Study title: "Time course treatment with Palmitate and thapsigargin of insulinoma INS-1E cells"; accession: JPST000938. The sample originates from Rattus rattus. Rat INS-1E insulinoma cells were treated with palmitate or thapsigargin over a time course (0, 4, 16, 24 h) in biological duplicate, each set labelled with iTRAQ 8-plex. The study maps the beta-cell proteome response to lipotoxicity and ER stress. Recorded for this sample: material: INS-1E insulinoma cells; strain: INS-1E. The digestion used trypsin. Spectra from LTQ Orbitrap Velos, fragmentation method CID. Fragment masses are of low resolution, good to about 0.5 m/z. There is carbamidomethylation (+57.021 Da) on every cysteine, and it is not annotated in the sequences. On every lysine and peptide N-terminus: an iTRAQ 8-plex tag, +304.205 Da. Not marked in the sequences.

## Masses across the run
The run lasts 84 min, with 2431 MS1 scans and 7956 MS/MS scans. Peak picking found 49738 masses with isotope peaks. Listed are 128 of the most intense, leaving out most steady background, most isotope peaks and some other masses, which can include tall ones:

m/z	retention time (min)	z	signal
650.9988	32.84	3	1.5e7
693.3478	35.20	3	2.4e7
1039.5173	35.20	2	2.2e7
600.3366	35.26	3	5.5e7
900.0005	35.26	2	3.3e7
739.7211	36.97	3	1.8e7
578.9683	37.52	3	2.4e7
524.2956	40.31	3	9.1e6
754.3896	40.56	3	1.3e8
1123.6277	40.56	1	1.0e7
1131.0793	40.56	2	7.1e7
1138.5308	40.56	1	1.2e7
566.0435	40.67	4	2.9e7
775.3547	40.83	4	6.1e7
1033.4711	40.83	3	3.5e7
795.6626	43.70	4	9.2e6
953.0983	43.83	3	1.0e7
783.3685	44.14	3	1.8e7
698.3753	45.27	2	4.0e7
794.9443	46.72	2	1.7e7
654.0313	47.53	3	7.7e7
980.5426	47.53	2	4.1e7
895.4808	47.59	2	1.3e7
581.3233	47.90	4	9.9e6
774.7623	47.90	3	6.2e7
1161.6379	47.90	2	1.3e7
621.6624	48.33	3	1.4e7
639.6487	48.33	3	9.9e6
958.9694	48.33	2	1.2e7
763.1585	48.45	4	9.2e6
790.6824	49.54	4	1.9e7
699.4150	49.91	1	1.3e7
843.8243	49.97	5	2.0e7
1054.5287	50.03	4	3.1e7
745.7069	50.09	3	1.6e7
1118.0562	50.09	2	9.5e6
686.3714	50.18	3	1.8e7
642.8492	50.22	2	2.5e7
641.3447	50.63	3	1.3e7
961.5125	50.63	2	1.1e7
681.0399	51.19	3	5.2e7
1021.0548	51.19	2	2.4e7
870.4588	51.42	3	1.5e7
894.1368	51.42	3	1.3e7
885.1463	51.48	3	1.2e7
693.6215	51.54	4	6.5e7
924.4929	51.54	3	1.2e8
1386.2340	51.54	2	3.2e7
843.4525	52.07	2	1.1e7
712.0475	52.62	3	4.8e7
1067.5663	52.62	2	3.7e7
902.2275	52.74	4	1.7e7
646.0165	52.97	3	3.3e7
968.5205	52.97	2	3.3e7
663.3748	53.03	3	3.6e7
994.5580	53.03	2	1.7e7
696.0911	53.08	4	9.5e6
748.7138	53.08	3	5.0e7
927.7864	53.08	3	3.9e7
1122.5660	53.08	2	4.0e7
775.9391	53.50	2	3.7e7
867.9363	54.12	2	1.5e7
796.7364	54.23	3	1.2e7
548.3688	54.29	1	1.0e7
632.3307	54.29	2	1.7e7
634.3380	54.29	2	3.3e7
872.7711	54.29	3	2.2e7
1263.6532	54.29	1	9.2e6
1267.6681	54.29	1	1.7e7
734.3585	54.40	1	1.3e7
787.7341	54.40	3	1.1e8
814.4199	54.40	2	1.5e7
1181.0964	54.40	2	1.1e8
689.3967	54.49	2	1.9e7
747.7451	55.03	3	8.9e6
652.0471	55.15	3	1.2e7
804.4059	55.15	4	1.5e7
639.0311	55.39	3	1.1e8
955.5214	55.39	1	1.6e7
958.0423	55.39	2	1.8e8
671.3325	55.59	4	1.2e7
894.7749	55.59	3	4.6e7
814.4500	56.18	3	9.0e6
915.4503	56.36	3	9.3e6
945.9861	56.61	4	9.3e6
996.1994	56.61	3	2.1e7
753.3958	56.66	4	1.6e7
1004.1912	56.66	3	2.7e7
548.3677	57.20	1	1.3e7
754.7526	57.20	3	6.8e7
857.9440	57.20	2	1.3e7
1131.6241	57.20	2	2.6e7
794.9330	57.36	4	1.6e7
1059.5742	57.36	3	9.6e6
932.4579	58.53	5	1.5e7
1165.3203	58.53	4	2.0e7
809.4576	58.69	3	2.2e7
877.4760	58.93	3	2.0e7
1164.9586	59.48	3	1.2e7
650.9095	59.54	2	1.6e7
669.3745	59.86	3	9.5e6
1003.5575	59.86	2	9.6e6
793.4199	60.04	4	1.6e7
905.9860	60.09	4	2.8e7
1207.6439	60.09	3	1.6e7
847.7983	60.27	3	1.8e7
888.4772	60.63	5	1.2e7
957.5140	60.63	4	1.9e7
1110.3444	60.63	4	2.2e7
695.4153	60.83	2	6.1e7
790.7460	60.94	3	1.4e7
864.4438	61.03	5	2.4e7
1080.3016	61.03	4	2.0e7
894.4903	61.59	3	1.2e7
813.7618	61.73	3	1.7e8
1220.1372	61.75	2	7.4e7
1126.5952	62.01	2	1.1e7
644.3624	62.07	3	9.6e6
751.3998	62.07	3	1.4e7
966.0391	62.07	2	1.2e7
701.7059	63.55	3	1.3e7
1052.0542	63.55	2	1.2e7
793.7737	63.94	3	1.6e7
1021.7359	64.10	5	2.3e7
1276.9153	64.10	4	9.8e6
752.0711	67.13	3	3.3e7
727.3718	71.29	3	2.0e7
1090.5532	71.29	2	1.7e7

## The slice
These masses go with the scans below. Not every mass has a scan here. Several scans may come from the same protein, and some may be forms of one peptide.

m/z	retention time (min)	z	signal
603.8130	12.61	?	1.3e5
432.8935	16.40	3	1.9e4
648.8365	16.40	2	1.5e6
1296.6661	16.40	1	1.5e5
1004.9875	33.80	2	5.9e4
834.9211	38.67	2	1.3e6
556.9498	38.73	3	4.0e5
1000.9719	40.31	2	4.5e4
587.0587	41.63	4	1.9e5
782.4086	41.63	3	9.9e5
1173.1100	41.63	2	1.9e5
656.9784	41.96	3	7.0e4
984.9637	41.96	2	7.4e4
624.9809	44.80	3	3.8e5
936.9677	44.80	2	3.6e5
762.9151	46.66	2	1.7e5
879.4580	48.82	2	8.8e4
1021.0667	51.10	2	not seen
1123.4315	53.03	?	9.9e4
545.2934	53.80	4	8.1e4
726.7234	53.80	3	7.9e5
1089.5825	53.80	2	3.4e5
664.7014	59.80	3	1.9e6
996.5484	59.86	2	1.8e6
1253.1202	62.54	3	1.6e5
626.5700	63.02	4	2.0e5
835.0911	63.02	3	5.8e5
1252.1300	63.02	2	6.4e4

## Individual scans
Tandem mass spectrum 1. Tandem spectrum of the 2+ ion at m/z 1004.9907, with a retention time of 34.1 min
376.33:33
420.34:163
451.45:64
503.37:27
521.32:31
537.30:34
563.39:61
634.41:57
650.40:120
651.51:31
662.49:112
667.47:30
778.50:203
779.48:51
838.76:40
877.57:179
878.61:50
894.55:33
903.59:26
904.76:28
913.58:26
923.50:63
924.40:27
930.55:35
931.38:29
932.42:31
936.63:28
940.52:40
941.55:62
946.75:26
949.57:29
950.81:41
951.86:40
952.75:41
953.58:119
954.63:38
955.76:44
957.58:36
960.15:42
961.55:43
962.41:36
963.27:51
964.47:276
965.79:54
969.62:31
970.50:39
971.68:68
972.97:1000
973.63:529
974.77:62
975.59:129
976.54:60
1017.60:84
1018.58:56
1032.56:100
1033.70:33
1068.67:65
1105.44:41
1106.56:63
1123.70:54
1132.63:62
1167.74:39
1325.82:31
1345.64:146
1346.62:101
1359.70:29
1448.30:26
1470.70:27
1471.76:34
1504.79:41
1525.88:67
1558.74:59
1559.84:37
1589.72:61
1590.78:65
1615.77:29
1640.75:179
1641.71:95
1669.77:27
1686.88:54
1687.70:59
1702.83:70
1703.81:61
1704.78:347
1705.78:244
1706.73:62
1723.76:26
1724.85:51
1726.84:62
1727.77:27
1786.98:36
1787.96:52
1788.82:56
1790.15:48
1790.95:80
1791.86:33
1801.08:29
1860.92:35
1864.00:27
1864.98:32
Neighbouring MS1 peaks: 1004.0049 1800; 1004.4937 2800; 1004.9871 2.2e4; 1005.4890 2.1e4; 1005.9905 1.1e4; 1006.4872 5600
Identified fragments: no ion series assigned
Top hit: no confident match

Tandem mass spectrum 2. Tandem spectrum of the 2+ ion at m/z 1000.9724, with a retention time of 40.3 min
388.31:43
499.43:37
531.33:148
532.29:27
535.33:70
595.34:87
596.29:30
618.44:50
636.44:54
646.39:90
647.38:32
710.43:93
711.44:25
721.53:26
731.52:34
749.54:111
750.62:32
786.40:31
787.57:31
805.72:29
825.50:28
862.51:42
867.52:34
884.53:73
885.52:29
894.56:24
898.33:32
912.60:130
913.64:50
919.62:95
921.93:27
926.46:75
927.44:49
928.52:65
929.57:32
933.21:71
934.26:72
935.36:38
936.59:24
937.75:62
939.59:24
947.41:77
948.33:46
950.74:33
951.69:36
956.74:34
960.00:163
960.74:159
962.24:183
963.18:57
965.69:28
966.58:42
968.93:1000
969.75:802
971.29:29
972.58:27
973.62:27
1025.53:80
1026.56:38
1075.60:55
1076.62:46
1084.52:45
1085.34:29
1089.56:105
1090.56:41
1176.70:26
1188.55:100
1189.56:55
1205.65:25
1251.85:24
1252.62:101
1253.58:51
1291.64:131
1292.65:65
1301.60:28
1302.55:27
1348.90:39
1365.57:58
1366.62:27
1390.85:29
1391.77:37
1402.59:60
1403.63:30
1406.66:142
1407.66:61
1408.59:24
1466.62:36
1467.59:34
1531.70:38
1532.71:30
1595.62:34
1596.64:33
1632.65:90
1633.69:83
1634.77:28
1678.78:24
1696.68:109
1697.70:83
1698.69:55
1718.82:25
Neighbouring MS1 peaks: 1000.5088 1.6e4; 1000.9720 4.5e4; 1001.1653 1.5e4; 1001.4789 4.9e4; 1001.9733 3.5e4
Identified fragments:
- y5, 595.34
- y6, 710.43
- y7, 825.50
- y8, 926.46
- y9, 1089.56
- y10, 1252.62
- b2, 535.33
- b3, 636.44
- b4, 749.54
- b5, 912.60
- b6, 1075.60
- b7, 1176.70
- b8, 1291.64
- b9, 1406.66
- b3-H2O, 618.44
- b4-H2O, 731.52
- b5-H2O, 894.56
- a4, 721.53
- a5, 884.53
- y5 13C, 596.29
- y6 13C, 711.44
- b4 13C, 750.62
- b5 13C, 913.64
- y8 13C, 927.44
- b6 13C, 1076.62
- y9 13C, 1090.56
- y10 13C, 1253.58
- b8 13C, 1292.65
- b9 13C, 1407.66
Top hit: TETLYYTDDTAM(+15.99)TR (99%)

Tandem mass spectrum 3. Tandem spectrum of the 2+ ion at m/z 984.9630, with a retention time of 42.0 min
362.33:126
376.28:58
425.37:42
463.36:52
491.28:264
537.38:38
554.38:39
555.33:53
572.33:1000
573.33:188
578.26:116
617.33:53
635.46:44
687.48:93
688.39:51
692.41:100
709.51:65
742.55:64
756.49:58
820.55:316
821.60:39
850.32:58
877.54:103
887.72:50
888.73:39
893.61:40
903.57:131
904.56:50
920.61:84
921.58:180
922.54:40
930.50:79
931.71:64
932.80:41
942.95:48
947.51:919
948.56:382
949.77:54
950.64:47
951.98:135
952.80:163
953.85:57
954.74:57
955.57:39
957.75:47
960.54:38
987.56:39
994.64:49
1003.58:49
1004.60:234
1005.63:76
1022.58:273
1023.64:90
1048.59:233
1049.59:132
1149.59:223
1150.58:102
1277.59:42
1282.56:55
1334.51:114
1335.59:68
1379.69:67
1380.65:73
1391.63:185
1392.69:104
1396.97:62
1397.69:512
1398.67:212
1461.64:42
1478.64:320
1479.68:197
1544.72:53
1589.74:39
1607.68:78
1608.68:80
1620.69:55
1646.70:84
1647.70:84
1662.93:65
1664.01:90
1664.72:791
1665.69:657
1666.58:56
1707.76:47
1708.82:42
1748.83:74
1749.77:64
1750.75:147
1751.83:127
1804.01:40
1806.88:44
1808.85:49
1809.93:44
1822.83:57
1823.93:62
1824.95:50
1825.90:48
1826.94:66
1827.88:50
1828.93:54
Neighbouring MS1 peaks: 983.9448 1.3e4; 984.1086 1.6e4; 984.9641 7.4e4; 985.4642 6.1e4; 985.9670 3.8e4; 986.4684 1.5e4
Identified fragments:
- y3, 425.37
- y4, 572.33
- y5, 687.48
- y6, 850.32
- y7, 947.51
- y8, 1048.59
- y9, 1149.59
- y10, 1277.59
- y12, 1391.63
- y13, 1478.64
- y14, 1607.68
- b1, 362.33
- b2, 491.28
- b3, 578.26
- b4, 635.46
- b5, 692.41
- b6, 820.55
- b7, 921.58
- b8, 1022.58
- b10, 1282.56
- b11, 1397.69
- b12, 1544.72
- b13, 1707.76
- y4-H2O, 554.38
- y4-NH3, 555.33
- y7-NH3, 930.50
- y13-NH3, 1461.64
- y14-H2O, 1589.74
- b4-H2O, 617.33
- b7-H2O, 903.57
- b8-H2O, 1004.60
- b11-H2O, 1379.69
- b11-NH3, 1380.65
- a2, 463.36
- y4 13C, 573.33
- y5 13C, 688.39
- b6 13C, 821.60
- b7 13C, 922.54
- y7 13C, 948.56
- b8 13C, 1023.64
- y8 13C, 1049.59
- y9 13C, 1150.58
- y12 13C, 1392.69
- b11 13C, 1398.67
- y13 13C, 1479.68
- y14 13C, 1608.68
- b13 13C, 1708.82
Top hit: GESGGQTTPYDFYSR (99%)

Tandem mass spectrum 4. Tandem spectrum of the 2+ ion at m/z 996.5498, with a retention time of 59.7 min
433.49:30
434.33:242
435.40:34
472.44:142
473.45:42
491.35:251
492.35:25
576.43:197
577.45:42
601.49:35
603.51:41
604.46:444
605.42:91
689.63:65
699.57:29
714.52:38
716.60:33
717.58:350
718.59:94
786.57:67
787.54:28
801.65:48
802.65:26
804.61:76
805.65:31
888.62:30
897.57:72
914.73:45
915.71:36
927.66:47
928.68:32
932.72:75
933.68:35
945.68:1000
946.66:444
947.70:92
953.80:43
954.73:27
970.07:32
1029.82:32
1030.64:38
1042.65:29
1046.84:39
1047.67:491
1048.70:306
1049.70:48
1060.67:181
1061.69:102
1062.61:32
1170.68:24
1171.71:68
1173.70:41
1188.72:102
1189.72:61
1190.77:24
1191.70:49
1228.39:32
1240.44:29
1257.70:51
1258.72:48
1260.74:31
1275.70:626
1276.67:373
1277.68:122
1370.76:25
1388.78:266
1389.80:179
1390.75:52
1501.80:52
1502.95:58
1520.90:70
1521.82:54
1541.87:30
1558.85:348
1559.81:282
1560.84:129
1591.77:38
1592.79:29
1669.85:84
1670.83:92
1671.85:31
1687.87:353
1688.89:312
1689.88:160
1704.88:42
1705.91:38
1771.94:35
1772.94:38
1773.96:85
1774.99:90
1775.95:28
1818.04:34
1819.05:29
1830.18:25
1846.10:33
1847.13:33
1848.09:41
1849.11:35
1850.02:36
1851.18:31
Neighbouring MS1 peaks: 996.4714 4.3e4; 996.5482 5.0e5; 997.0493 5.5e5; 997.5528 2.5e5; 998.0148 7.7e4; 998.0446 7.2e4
Identified fragments:
- y4, 472.44
- y5, 601.49
- y6, 714.52
- y7, 801.65
- y8, 888.62
- y9, 945.68
- y10, 1060.67
- y11, 1188.72
- y12, 1275.70
- y13, 1388.78
- y15, 1558.85
- b1, 434.33
- b2, 491.35
- b3, 604.46
- b4, 717.58
- b5, 804.61
- b6, 932.72
- b7, 1047.67
- b9, 1191.70
- b12, 1520.90
- b15, 1818.04
- y9-H2O, 927.66
- y10-H2O, 1042.65
- y11-H2O, 1170.68
- y11-NH3, 1171.71
- y12-H2O, 1257.70
- y13-H2O, 1370.76
- y15-NH3, 1541.87
- b4-H2O, 699.57
- b5-H2O, 786.57
- b6-H2O, 914.73
- b7-NH3, 1030.64
- b9-H2O, 1173.70
- b10-H2O, 1260.74
- b12-H2O, 1502.95
- a3, 576.43
- a4, 689.63
- b1 13C, 435.40
- b2 13C, 492.35
- b3 13C, 605.42
- b4 13C, 718.59
- b5-H2O 13C, 787.54
- y7 13C, 802.65
- b5 13C, 805.65
- b6 13C, 933.68
- y9 13C, 946.66
- b7 13C, 1048.70
- y10 13C, 1061.69
- y11 13C, 1189.72
- y12 13C, 1276.67
- y13 13C, 1389.80
- b12 13C, 1521.82
- y15 13C, 1559.81
- b15 13C, 1819.05
Top hit: EGLISQDGSSLEALLR (99%)

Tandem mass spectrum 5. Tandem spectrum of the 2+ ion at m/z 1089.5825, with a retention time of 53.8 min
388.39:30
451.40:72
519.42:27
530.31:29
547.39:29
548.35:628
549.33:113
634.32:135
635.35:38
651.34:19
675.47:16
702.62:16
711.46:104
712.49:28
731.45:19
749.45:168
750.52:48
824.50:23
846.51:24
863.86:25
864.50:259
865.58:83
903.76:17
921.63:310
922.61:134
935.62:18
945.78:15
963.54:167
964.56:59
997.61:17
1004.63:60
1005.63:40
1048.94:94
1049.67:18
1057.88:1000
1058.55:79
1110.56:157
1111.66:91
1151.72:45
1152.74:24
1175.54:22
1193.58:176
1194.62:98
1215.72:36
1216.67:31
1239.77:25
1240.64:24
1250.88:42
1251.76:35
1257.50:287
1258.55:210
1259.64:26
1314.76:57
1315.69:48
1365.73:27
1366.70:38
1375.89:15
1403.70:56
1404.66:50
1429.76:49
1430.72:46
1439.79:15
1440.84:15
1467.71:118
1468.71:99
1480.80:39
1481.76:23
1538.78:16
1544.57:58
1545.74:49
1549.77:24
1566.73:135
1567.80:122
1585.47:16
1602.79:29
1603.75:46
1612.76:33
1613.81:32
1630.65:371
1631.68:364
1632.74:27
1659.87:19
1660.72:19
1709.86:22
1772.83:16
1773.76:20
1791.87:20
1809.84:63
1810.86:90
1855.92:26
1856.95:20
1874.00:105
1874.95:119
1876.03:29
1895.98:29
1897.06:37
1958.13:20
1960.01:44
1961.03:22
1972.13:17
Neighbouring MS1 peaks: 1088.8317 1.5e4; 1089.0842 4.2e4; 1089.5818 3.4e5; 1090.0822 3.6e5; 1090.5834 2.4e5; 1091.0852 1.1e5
Identified fragments:
- y1, 451.40
- y2, 548.35
- y3, 711.46
- y4, 824.50
- y5, 921.63
- y7, 1215.72
- y8, 1314.76
- y9, 1429.76
- b2, 519.42
- b3, 634.32
- b4, 749.45
- b5, 864.50
- b6, 963.54
- b7, 1110.56
- b8, 1257.50
- b10, 1467.71
- b11, 1630.65
- y2-H2O, 530.31
- b5-H2O, 846.51
- b8-H2O, 1239.77
- b11-H2O, 1612.76
- b12-H2O, 1709.86
- a11, 1602.79
- y2 13C, 549.33
- b3 13C, 635.35
- y3 13C, 712.49
- b4 13C, 750.52
- b5 13C, 865.58
- y5 13C, 922.61
- b6 13C, 964.56
- b7 13C, 1111.66
- y7 13C, 1216.67
- b8-H2O 13C, 1240.64
- b8 13C, 1258.55
- y8 13C, 1315.69
- y9 13C, 1430.72
- b10 13C, 1468.71
- b11-H2O 13C, 1613.81
- b11 13C, 1631.68
Top hit: TLDDDVFM(+15.99)PLYPK (99%)

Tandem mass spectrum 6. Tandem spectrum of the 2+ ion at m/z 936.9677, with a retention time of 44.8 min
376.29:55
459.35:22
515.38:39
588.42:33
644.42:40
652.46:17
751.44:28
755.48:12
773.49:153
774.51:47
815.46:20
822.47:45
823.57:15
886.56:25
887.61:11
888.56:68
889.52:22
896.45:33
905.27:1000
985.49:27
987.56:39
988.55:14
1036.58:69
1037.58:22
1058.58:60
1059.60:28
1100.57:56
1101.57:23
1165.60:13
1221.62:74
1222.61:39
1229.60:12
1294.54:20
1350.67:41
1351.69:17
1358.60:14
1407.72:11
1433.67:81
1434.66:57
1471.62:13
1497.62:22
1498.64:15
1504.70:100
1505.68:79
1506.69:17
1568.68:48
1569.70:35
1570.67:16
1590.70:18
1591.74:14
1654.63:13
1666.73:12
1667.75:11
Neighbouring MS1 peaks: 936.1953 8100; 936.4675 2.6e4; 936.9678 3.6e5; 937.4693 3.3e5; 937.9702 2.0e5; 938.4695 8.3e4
Identified fragments:
- y4, 515.38
- y5, 644.42
- y6, 773.49
- y7, 888.56
- y8, 987.56
- y9, 1058.58
- y10, 1221.62
- y11, 1350.67
- y12, 1497.62
- b1, 376.29
- b4, 815.46
- b5, 886.56
- b6, 985.49
- b7, 1100.57
- b8, 1229.60
- y6-H2O, 755.48
- y6 13C, 774.51
- b5 13C, 887.61
- y7 13C, 889.52
- y8 13C, 988.55
- y9 13C, 1059.60
- b7 13C, 1101.57
- y10 13C, 1222.61
- y11 13C, 1351.69
- y12 13C, 1498.64
Top hit: AM(+15.99)EYAVDEELVQR (99%)

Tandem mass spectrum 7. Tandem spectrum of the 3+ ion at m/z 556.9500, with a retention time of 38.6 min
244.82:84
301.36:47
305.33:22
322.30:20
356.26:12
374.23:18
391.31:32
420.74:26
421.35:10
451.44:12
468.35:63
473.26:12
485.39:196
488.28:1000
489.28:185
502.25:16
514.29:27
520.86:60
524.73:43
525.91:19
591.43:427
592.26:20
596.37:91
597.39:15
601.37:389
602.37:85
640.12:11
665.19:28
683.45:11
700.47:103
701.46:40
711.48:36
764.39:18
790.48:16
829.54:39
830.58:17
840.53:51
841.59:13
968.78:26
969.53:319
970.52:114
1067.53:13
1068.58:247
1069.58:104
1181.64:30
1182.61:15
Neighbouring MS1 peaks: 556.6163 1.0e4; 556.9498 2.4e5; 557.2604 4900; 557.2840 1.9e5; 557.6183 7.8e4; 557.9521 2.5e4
Identified fragments:
- y3, 391.31
- y4, 488.28
- y4^2, 244.82
- y5^2, 301.36
- y6, 700.47
- y7, 829.54
- b1, 468.35
- b2, 596.37
- b3, 711.48
- b4, 840.53
- b4^2, 420.74
- b5, 969.53
- b5^2, 485.39
- b6, 1068.58
- b7, 1181.64
- b7^2, 591.43
- y5 or y10^2, 601.37
- y4 13C, 489.28
- b2 13C, 597.39
- y6 13C, 701.46
- y7 13C, 830.58
- b4 13C, 841.59
- b5 13C, 970.52
- b6 13C, 1069.58
- b7 13C, 1182.61
Top hit: YQDEEVLPSER (99%)

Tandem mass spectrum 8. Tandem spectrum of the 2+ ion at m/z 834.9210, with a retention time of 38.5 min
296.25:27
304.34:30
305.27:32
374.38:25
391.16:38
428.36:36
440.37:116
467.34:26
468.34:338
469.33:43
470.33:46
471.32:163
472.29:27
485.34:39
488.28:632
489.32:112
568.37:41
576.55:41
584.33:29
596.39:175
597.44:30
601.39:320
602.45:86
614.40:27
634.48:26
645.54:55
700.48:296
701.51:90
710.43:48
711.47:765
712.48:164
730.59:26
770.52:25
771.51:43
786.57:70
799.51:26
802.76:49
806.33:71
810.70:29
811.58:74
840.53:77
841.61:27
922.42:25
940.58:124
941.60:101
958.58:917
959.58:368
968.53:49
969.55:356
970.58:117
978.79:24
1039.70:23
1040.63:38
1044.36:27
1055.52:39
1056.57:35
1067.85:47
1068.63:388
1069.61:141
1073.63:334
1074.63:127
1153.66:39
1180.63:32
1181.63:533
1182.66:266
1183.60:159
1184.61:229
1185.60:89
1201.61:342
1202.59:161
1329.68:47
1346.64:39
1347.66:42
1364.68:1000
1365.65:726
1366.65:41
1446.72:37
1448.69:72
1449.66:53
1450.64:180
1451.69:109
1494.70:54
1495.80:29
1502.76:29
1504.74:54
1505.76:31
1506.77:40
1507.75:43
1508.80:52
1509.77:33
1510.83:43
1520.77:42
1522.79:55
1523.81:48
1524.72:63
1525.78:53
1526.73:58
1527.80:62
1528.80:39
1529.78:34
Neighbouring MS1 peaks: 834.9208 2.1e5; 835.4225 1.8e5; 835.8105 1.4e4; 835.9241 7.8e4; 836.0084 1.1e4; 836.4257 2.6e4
Same neutral mass as scan 7, at another charge and at about the same time. Shared peaks include scan 7's b3, b4, b5, b6, b7, y3, y4 and y6.
Identified fragments:
- y2, 304.34
- y3, 391.16
- y4, 488.28
- y5, 601.39
- y6, 700.48
- y8, 958.58
- y9, 1073.63
- y10, 1201.61
- b1, 468.34
- b2, 596.39
- b3, 711.47
- b4, 840.53
- b5, 969.55
- b6, 1068.63
- b7, 1181.63
- b10, 1494.70
- y4-H2O, 470.33
- y4-NH3, 471.32
- y5-NH3, 584.33
- y7-H2O, 811.58
- y8-H2O, 940.58
- y9-H2O, 1055.52
- y10-NH3, 1184.61
- b9-H2O, 1347.66
- a1, 440.37
- a2, 568.37
- a7, 1153.66
- b1 13C, 469.33
- y4-NH3 13C, 472.29
- y4 13C, 489.32
- b2 13C, 597.44
- y5 13C, 602.45
- y6 13C, 701.51
- b3 13C, 712.48
- b4 13C, 841.61
- y8 13C, 959.58
- b5 13C, 970.58
- b6 13C, 1069.61
- y9 13C, 1074.63
- b7 13C, 1182.66
- y10-NH3 13C, 1185.60
- y10 13C, 1202.59
- b10 13C, 1495.80
Top hit: YQDEEVLPSER (99%)

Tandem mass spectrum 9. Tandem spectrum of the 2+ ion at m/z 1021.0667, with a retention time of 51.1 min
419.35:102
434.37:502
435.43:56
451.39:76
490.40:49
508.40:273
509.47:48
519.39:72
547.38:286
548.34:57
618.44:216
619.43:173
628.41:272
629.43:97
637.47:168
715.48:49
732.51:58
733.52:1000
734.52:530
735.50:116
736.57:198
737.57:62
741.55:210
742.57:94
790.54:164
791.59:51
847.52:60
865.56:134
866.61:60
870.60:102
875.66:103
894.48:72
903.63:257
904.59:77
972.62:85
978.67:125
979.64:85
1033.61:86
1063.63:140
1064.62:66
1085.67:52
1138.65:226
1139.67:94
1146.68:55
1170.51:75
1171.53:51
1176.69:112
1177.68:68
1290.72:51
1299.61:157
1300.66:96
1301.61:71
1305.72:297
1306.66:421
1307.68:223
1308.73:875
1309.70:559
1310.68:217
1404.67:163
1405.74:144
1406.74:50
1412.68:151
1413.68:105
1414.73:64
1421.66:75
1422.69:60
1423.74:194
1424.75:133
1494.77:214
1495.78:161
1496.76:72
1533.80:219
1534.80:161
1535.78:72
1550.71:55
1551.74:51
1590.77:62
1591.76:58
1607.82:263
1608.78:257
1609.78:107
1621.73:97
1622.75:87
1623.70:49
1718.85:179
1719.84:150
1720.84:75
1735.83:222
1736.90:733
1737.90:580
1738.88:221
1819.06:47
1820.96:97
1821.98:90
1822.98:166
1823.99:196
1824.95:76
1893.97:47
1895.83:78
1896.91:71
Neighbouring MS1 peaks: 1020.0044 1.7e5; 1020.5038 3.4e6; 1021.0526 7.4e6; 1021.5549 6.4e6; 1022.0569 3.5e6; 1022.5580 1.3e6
Identified fragments:
- y1, 451.39
- y2, 508.40
- y3, 637.47
- y4, 736.57
- y5, 865.56
- y6, 978.67
- y7, 1138.65
- y9, 1308.73
- y10, 1423.74
- y11, 1494.77
- y12, 1607.82
- b1, 434.37
- b2, 547.38
- b3, 618.44
- b4, 733.52
- b5, 790.54
- b6, 903.63
- b7, 1063.63
- b8, 1176.69
- b9, 1305.72
- b10, 1404.67
- b11, 1533.80
- b12, 1590.77
- y2-H2O, 490.40
- y5-H2O, 847.52
- y9-H2O, 1290.72
- b4-H2O, 715.48
- a2, 519.39
- b1 13C, 435.43
- y2 13C, 509.47
- b2 13C, 548.34
- b4 13C, 734.52
- y4 13C, 737.57
- b5 13C, 791.59
- y5 13C, 866.61
- b6 13C, 904.59
- y6 13C, 979.64
- b7 13C, 1064.62
- y7 13C, 1139.67
- b8 13C, 1177.68
- y9 13C, 1309.70
- y10 13C, 1424.75
- y11 13C, 1495.78
- b11 13C, 1534.80
- b12 13C, 1591.76
- y12 13C, 1608.78
Top hit: EIADGLCLEVEGK (90%)

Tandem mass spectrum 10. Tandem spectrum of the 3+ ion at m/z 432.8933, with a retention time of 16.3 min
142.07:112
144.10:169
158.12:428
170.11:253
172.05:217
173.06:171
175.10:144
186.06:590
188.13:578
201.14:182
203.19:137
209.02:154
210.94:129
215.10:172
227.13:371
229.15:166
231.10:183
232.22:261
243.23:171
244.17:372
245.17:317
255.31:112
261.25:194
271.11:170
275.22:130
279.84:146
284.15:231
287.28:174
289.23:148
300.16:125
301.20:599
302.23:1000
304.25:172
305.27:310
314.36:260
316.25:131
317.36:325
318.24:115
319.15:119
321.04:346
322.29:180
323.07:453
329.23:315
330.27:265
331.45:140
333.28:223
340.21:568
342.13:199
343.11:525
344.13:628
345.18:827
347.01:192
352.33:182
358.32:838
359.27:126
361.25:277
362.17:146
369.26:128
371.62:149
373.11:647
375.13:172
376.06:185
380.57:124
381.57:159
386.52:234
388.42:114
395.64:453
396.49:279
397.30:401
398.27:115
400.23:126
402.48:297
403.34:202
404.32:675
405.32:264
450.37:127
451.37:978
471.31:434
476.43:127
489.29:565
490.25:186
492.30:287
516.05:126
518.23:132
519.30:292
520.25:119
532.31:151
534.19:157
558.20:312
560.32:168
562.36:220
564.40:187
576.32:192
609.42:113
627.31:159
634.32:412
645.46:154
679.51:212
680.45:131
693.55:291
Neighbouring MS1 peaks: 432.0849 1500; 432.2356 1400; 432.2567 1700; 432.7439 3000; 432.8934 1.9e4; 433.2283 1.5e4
Identified fragments:
- y1, 175.10
- y2, 232.22
- y3, 345.18
- y5, 489.29
- y6, 576.32
- b1, 404.32
- b2, 519.30
- b3, 634.32
- y5 13C, 490.25
- b2 13C, 520.25
Top hit: VDDSSGSIGR (99%)

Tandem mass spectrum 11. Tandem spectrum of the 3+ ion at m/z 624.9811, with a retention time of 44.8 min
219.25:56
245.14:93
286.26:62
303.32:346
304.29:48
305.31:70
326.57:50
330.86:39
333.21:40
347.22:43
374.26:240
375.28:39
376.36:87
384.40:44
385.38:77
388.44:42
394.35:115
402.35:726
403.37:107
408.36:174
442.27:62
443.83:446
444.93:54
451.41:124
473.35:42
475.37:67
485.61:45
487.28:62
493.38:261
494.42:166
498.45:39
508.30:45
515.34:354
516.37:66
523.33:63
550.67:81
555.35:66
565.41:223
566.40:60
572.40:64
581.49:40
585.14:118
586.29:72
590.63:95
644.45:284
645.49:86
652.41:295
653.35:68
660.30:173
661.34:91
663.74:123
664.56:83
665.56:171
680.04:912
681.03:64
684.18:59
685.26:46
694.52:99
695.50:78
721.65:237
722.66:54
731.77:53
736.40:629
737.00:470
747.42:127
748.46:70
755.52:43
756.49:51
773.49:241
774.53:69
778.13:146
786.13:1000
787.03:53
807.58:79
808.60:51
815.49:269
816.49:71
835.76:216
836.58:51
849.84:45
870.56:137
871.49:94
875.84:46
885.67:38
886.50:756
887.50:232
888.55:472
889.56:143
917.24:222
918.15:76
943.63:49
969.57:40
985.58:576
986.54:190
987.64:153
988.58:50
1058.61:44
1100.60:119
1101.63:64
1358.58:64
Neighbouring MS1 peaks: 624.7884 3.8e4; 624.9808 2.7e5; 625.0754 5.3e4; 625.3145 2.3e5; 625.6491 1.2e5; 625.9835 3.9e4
Same neutral mass as scan 6, in a different charge state and at about the same time. Recurring here: scan 6's b5, b6, b7, y4, y5, y6, y7 and y9.
Identified fragments:
- y2, 303.32
- y3, 402.35
- y4, 515.34
- y5, 644.45
- y6, 773.49
- y7, 888.55
- y9, 1058.61
- b1, 376.36
- b2, 523.33
- b3, 652.41
- b4, 815.49
- b4^2, 408.36
- b5, 886.50
- b5^2, 443.83
- b6, 985.58
- b6^2, 493.38
- b7, 1100.60
- b9^2, 680.04
- b10^2, 736.40
- b11^2, 786.13
- y2-NH3, 286.26
- y3-H2O, 384.40
- y6-H2O, 755.52
- y6-NH3, 756.49
- y8-H2O, 969.57
- y3 13C, 403.37
- y4 13C, 516.37
- y5 13C, 645.49
- b3 13C, 653.35
- y6 13C, 774.53
- b4 13C, 816.49
- b5 13C, 887.50
- y7 13C, 889.56
- b6 13C, 986.54
- b7 13C, 1101.63
Top hit: AM(+15.99)EYAVDEELVQR (99%)

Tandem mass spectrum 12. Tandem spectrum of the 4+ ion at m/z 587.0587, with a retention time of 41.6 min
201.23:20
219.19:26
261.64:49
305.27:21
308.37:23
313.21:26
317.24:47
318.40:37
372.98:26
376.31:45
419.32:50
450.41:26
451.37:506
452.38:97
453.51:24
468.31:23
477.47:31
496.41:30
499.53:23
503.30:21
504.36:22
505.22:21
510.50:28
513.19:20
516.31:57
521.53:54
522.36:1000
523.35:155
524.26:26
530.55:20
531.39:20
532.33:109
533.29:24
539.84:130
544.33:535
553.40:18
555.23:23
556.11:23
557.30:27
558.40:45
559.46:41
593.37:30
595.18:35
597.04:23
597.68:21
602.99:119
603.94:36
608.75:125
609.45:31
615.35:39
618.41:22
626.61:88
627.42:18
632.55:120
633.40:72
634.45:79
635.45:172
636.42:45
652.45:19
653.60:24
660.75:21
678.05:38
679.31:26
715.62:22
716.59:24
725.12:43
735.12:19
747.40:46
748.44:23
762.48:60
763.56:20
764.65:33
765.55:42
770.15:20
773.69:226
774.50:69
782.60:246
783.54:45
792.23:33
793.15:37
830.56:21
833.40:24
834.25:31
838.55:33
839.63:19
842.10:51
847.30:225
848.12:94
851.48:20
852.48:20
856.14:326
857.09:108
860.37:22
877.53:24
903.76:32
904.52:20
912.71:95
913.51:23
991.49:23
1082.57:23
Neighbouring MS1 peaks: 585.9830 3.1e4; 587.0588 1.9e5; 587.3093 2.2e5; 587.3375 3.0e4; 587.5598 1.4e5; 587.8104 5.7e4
Identified fragments:
- y1, 451.37
- y2, 522.36
- y3, 635.45
- y8^2, 634.45
- b1, 419.32
- b2, 532.33
- b4, 762.48
- b5, 877.53
- b6, 991.49
- b7^2, 539.84
- b12^2, 856.14
- b13^2, 912.71
- y3-NH3, 618.41
- b3-H2O, 615.35
- y4 or b11^2, 782.60
- y1 13C, 452.38
- y2 13C, 523.35
- b2 13C, 533.29
- y3 13C, 636.42
- b4 13C, 763.56
Top hit: NLTEDNSQNQDFIAK (99%)

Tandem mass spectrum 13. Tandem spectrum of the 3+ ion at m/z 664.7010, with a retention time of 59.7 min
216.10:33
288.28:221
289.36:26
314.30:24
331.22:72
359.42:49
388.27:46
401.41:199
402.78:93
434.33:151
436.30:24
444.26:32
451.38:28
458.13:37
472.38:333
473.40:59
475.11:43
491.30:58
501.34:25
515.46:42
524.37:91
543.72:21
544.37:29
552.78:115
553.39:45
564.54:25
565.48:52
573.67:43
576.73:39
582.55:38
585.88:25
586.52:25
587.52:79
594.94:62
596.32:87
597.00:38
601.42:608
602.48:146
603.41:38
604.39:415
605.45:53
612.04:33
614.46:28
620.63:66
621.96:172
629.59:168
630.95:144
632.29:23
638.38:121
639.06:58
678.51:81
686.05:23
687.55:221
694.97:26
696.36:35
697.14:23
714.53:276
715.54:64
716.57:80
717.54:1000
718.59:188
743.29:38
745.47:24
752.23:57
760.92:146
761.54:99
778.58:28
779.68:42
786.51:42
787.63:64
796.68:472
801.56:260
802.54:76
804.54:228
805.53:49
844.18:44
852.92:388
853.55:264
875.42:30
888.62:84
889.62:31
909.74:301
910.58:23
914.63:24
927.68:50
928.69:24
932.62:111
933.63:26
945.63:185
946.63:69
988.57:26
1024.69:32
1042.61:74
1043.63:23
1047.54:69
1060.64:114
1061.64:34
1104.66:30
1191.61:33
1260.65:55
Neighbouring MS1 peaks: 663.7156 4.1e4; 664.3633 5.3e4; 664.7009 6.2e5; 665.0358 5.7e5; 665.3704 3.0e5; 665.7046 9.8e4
The same neutral mass as scan 4, at another charge and at about the same time. The peaks in common include scan 4's b9, y4, y5, y6, y7, y8, y9 and y10.
Identified fragments:
- y2, 288.28
- y3, 401.41
- y4, 472.38
- y5, 601.42
- y6, 714.53
- y7, 801.56
- y8, 888.62
- y9, 945.63
- y10, 1060.64
- y11^2, 594.94
- y12^2, 638.38
- y13^2, 694.97
- b1, 434.33
- b2, 491.30
- b3, 604.39
- b4, 717.54
- b5, 804.54
- b5^2, 402.78
- b6, 932.62
- b7, 1047.54
- b7^2, 524.37
- b8, 1104.66
- b8^2, 552.78
- b9, 1191.61
- b9^2, 596.32
- b12^2, 760.92
- b13^2, 796.68
- b14^2, 852.92
- b15^2, 909.74
- y12-H2O^2, 629.59
- b5-H2O, 786.51
- b6-H2O, 914.63
- b10-H2O^2, 630.95
- b11-H2O^2, 687.55
- y5 13C, 602.48
- b3 13C, 605.45
- y6 13C, 715.54
- b4 13C, 718.59
- y7 13C, 802.54
- b5 13C, 805.53
- y8 13C, 889.62
- b6 13C, 933.63
- y9 13C, 946.63
- y10 13C, 1061.64
Top hit: EGLISQDGSSLEALLR (99%)

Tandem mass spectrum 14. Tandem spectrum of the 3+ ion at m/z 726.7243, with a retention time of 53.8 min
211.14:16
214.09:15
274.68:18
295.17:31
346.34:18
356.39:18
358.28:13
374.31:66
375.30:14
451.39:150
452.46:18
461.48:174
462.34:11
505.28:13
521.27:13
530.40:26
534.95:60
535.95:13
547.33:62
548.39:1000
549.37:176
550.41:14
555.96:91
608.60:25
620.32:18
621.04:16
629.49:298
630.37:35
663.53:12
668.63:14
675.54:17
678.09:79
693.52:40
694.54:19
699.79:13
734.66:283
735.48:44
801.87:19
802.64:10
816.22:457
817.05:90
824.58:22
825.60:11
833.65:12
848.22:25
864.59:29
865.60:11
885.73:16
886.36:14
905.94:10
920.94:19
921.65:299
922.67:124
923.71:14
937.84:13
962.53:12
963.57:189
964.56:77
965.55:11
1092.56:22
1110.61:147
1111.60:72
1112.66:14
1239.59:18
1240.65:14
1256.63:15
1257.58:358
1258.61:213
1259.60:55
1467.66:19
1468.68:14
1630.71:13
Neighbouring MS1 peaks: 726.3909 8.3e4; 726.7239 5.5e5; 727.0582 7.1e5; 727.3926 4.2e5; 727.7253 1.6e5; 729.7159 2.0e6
Same neutral mass as scan 5, at another charge and at about the same time. Shared peaks include scan 5's b6, b7, b8, y1, y2, y4 and y5.
Identified fragments:
- y1, 451.39
- y2, 548.39
- y4, 824.58
- y5, 921.65
- y5^2, 461.48
- y6^2, 534.95
- y7^2, 608.60
- b6, 963.57
- b7, 1110.61
- b7^2, 555.96
- b8, 1257.58
- b8^2, 629.49
- b9^2, 678.09
- b10^2, 734.66
- b11^2, 816.22
- y2-H2O, 530.40
- y3-H2O, 693.52
- b7-H2O, 1092.56
- y1 13C, 452.46
- y2 13C, 549.37
- y3-H2O 13C, 694.54
- y4 13C, 825.60
- y5 13C, 922.67
- b6 13C, 964.56
- b7 13C, 1111.60
- b8 13C, 1258.61
Top hit: TLDDDVFM(+15.99)PLYPK (99%)

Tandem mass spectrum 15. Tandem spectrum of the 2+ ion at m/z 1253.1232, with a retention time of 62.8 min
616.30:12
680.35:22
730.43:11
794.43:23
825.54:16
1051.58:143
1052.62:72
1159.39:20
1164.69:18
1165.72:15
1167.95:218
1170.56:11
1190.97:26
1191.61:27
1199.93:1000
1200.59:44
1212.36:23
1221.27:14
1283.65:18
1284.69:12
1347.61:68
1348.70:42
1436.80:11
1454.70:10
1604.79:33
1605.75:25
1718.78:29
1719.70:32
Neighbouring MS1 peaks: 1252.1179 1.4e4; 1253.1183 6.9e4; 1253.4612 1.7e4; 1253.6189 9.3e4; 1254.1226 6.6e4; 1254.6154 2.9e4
Identified fragments: no ion series assigned
Top hit: no reliable match

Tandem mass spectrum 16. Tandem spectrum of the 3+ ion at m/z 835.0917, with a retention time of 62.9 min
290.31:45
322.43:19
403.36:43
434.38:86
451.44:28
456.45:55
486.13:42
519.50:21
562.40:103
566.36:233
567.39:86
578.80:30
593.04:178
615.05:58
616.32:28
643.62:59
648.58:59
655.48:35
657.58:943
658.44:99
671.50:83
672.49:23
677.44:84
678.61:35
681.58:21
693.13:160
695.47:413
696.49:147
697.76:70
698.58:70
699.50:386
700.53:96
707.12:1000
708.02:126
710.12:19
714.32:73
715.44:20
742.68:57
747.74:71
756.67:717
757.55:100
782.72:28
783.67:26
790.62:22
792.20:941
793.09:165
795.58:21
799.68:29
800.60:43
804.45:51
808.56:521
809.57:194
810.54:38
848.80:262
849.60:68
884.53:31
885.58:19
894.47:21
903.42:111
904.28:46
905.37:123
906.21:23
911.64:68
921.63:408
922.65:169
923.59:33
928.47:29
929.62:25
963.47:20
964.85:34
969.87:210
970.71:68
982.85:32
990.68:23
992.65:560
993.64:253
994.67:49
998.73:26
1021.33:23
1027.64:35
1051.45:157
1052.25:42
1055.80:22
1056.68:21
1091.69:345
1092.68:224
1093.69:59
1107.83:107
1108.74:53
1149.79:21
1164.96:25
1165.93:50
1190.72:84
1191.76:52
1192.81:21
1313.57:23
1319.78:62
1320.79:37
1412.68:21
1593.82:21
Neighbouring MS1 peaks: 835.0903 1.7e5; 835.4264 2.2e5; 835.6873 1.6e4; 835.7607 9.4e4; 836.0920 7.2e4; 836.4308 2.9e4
Identified fragments:
- y2, 290.31
- y3, 403.36
- y4, 566.36
- y5, 695.47
- y6, 808.56
- y7, 921.63
- y8, 992.65
- y9, 1091.69
- y10, 1190.72
- y11, 1319.78
- y16^2, 903.42
- b1, 434.38
- b2, 562.40
- b3, 699.50
- b5, 911.64
- b5^2, 456.45
- b6, 998.73
- b8^2, 593.04
- b9^2, 657.58
- b10, 1412.68
- b10^2, 707.12
- b11^2, 756.67
- b12^2, 792.20
- b13^2, 848.80
- b14^2, 905.37
- b15^2, 969.87
- b16^2, 1051.45
- b17^2, 1107.83
- y5-H2O, 677.44
- a3, 671.50
- y4 13C, 567.39
- y5-H2O 13C, 678.61
- y5 13C, 696.49
- b3 13C, 700.53
- y6 13C, 809.57
- y7 13C, 922.65
- y8 13C, 993.64
- y9 13C, 1092.68
- y10 13C, 1191.76
- y11 13C, 1320.79
Top hit: EQHPDSGEEVVALLEYLDR (99%)

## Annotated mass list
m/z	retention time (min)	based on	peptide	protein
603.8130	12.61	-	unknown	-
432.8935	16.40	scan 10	VDDSSGSIGR	Gars1
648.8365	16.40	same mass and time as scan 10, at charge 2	VDDSSGSIGR	Gars1
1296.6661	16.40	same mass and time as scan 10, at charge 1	VDDSSGSIGR	Gars1
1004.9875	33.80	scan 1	unknown	-
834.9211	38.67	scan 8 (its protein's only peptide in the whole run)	YQDEEVLPSER	Dlg1 (rests on one peptide)
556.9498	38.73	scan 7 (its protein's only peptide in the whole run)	YQDEEVLPSER	Dlg1 (rests on one peptide)
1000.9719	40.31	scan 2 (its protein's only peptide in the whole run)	TETLYYTDDTAM(+15.99)TR	Adprs (rests on one peptide)
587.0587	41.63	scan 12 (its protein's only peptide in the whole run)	NLTEDNSQNQDFIAK	Atxn10 (rests on one peptide)
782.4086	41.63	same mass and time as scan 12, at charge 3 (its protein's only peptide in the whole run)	NLTEDNSQNQDFIAK	Atxn10 (rests on one peptide)
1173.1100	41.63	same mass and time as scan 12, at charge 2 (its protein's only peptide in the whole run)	NLTEDNSQNQDFIAK	Atxn10 (rests on one peptide)
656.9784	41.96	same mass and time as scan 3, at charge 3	GESGGQTTPYDFYSR	Pbld
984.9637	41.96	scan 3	GESGGQTTPYDFYSR	Pbld
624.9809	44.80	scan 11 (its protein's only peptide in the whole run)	AM(+15.99)EYAVDEELVQR	Shprh (rests on one peptide)
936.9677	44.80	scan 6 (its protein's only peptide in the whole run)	AM(+15.99)EYAVDEELVQR	Shprh (rests on one peptide)
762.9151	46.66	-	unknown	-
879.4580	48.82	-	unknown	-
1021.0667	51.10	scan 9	EIADGLCLEVEGK	Tpt1
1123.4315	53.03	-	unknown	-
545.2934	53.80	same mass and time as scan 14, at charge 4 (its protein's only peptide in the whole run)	TLDDDVFM(+15.99)PLYPK	Paxbp1 (rests on one peptide)
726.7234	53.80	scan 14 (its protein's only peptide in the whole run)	TLDDDVFM(+15.99)PLYPK	Paxbp1 (rests on one peptide)
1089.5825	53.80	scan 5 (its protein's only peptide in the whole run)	TLDDDVFM(+15.99)PLYPK	Paxbp1 (rests on one peptide)
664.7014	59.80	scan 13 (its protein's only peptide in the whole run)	EGLISQDGSSLEALLR	Dpf2 (rests on one peptide)
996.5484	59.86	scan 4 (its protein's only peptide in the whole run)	EGLISQDGSSLEALLR	Dpf2 (rests on one peptide)
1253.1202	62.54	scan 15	unknown	-
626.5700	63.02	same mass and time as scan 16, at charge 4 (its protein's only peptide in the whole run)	EQHPDSGEEVVALLEYLDR	Zkscan3 (rests on one peptide)
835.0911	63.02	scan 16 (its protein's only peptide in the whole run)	EQHPDSGEEVVALLEYLDR	Zkscan3 (rests on one peptide)
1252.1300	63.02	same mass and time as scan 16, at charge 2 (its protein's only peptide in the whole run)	EQHPDSGEEVVALLEYLDR	Zkscan3 (rests on one peptide)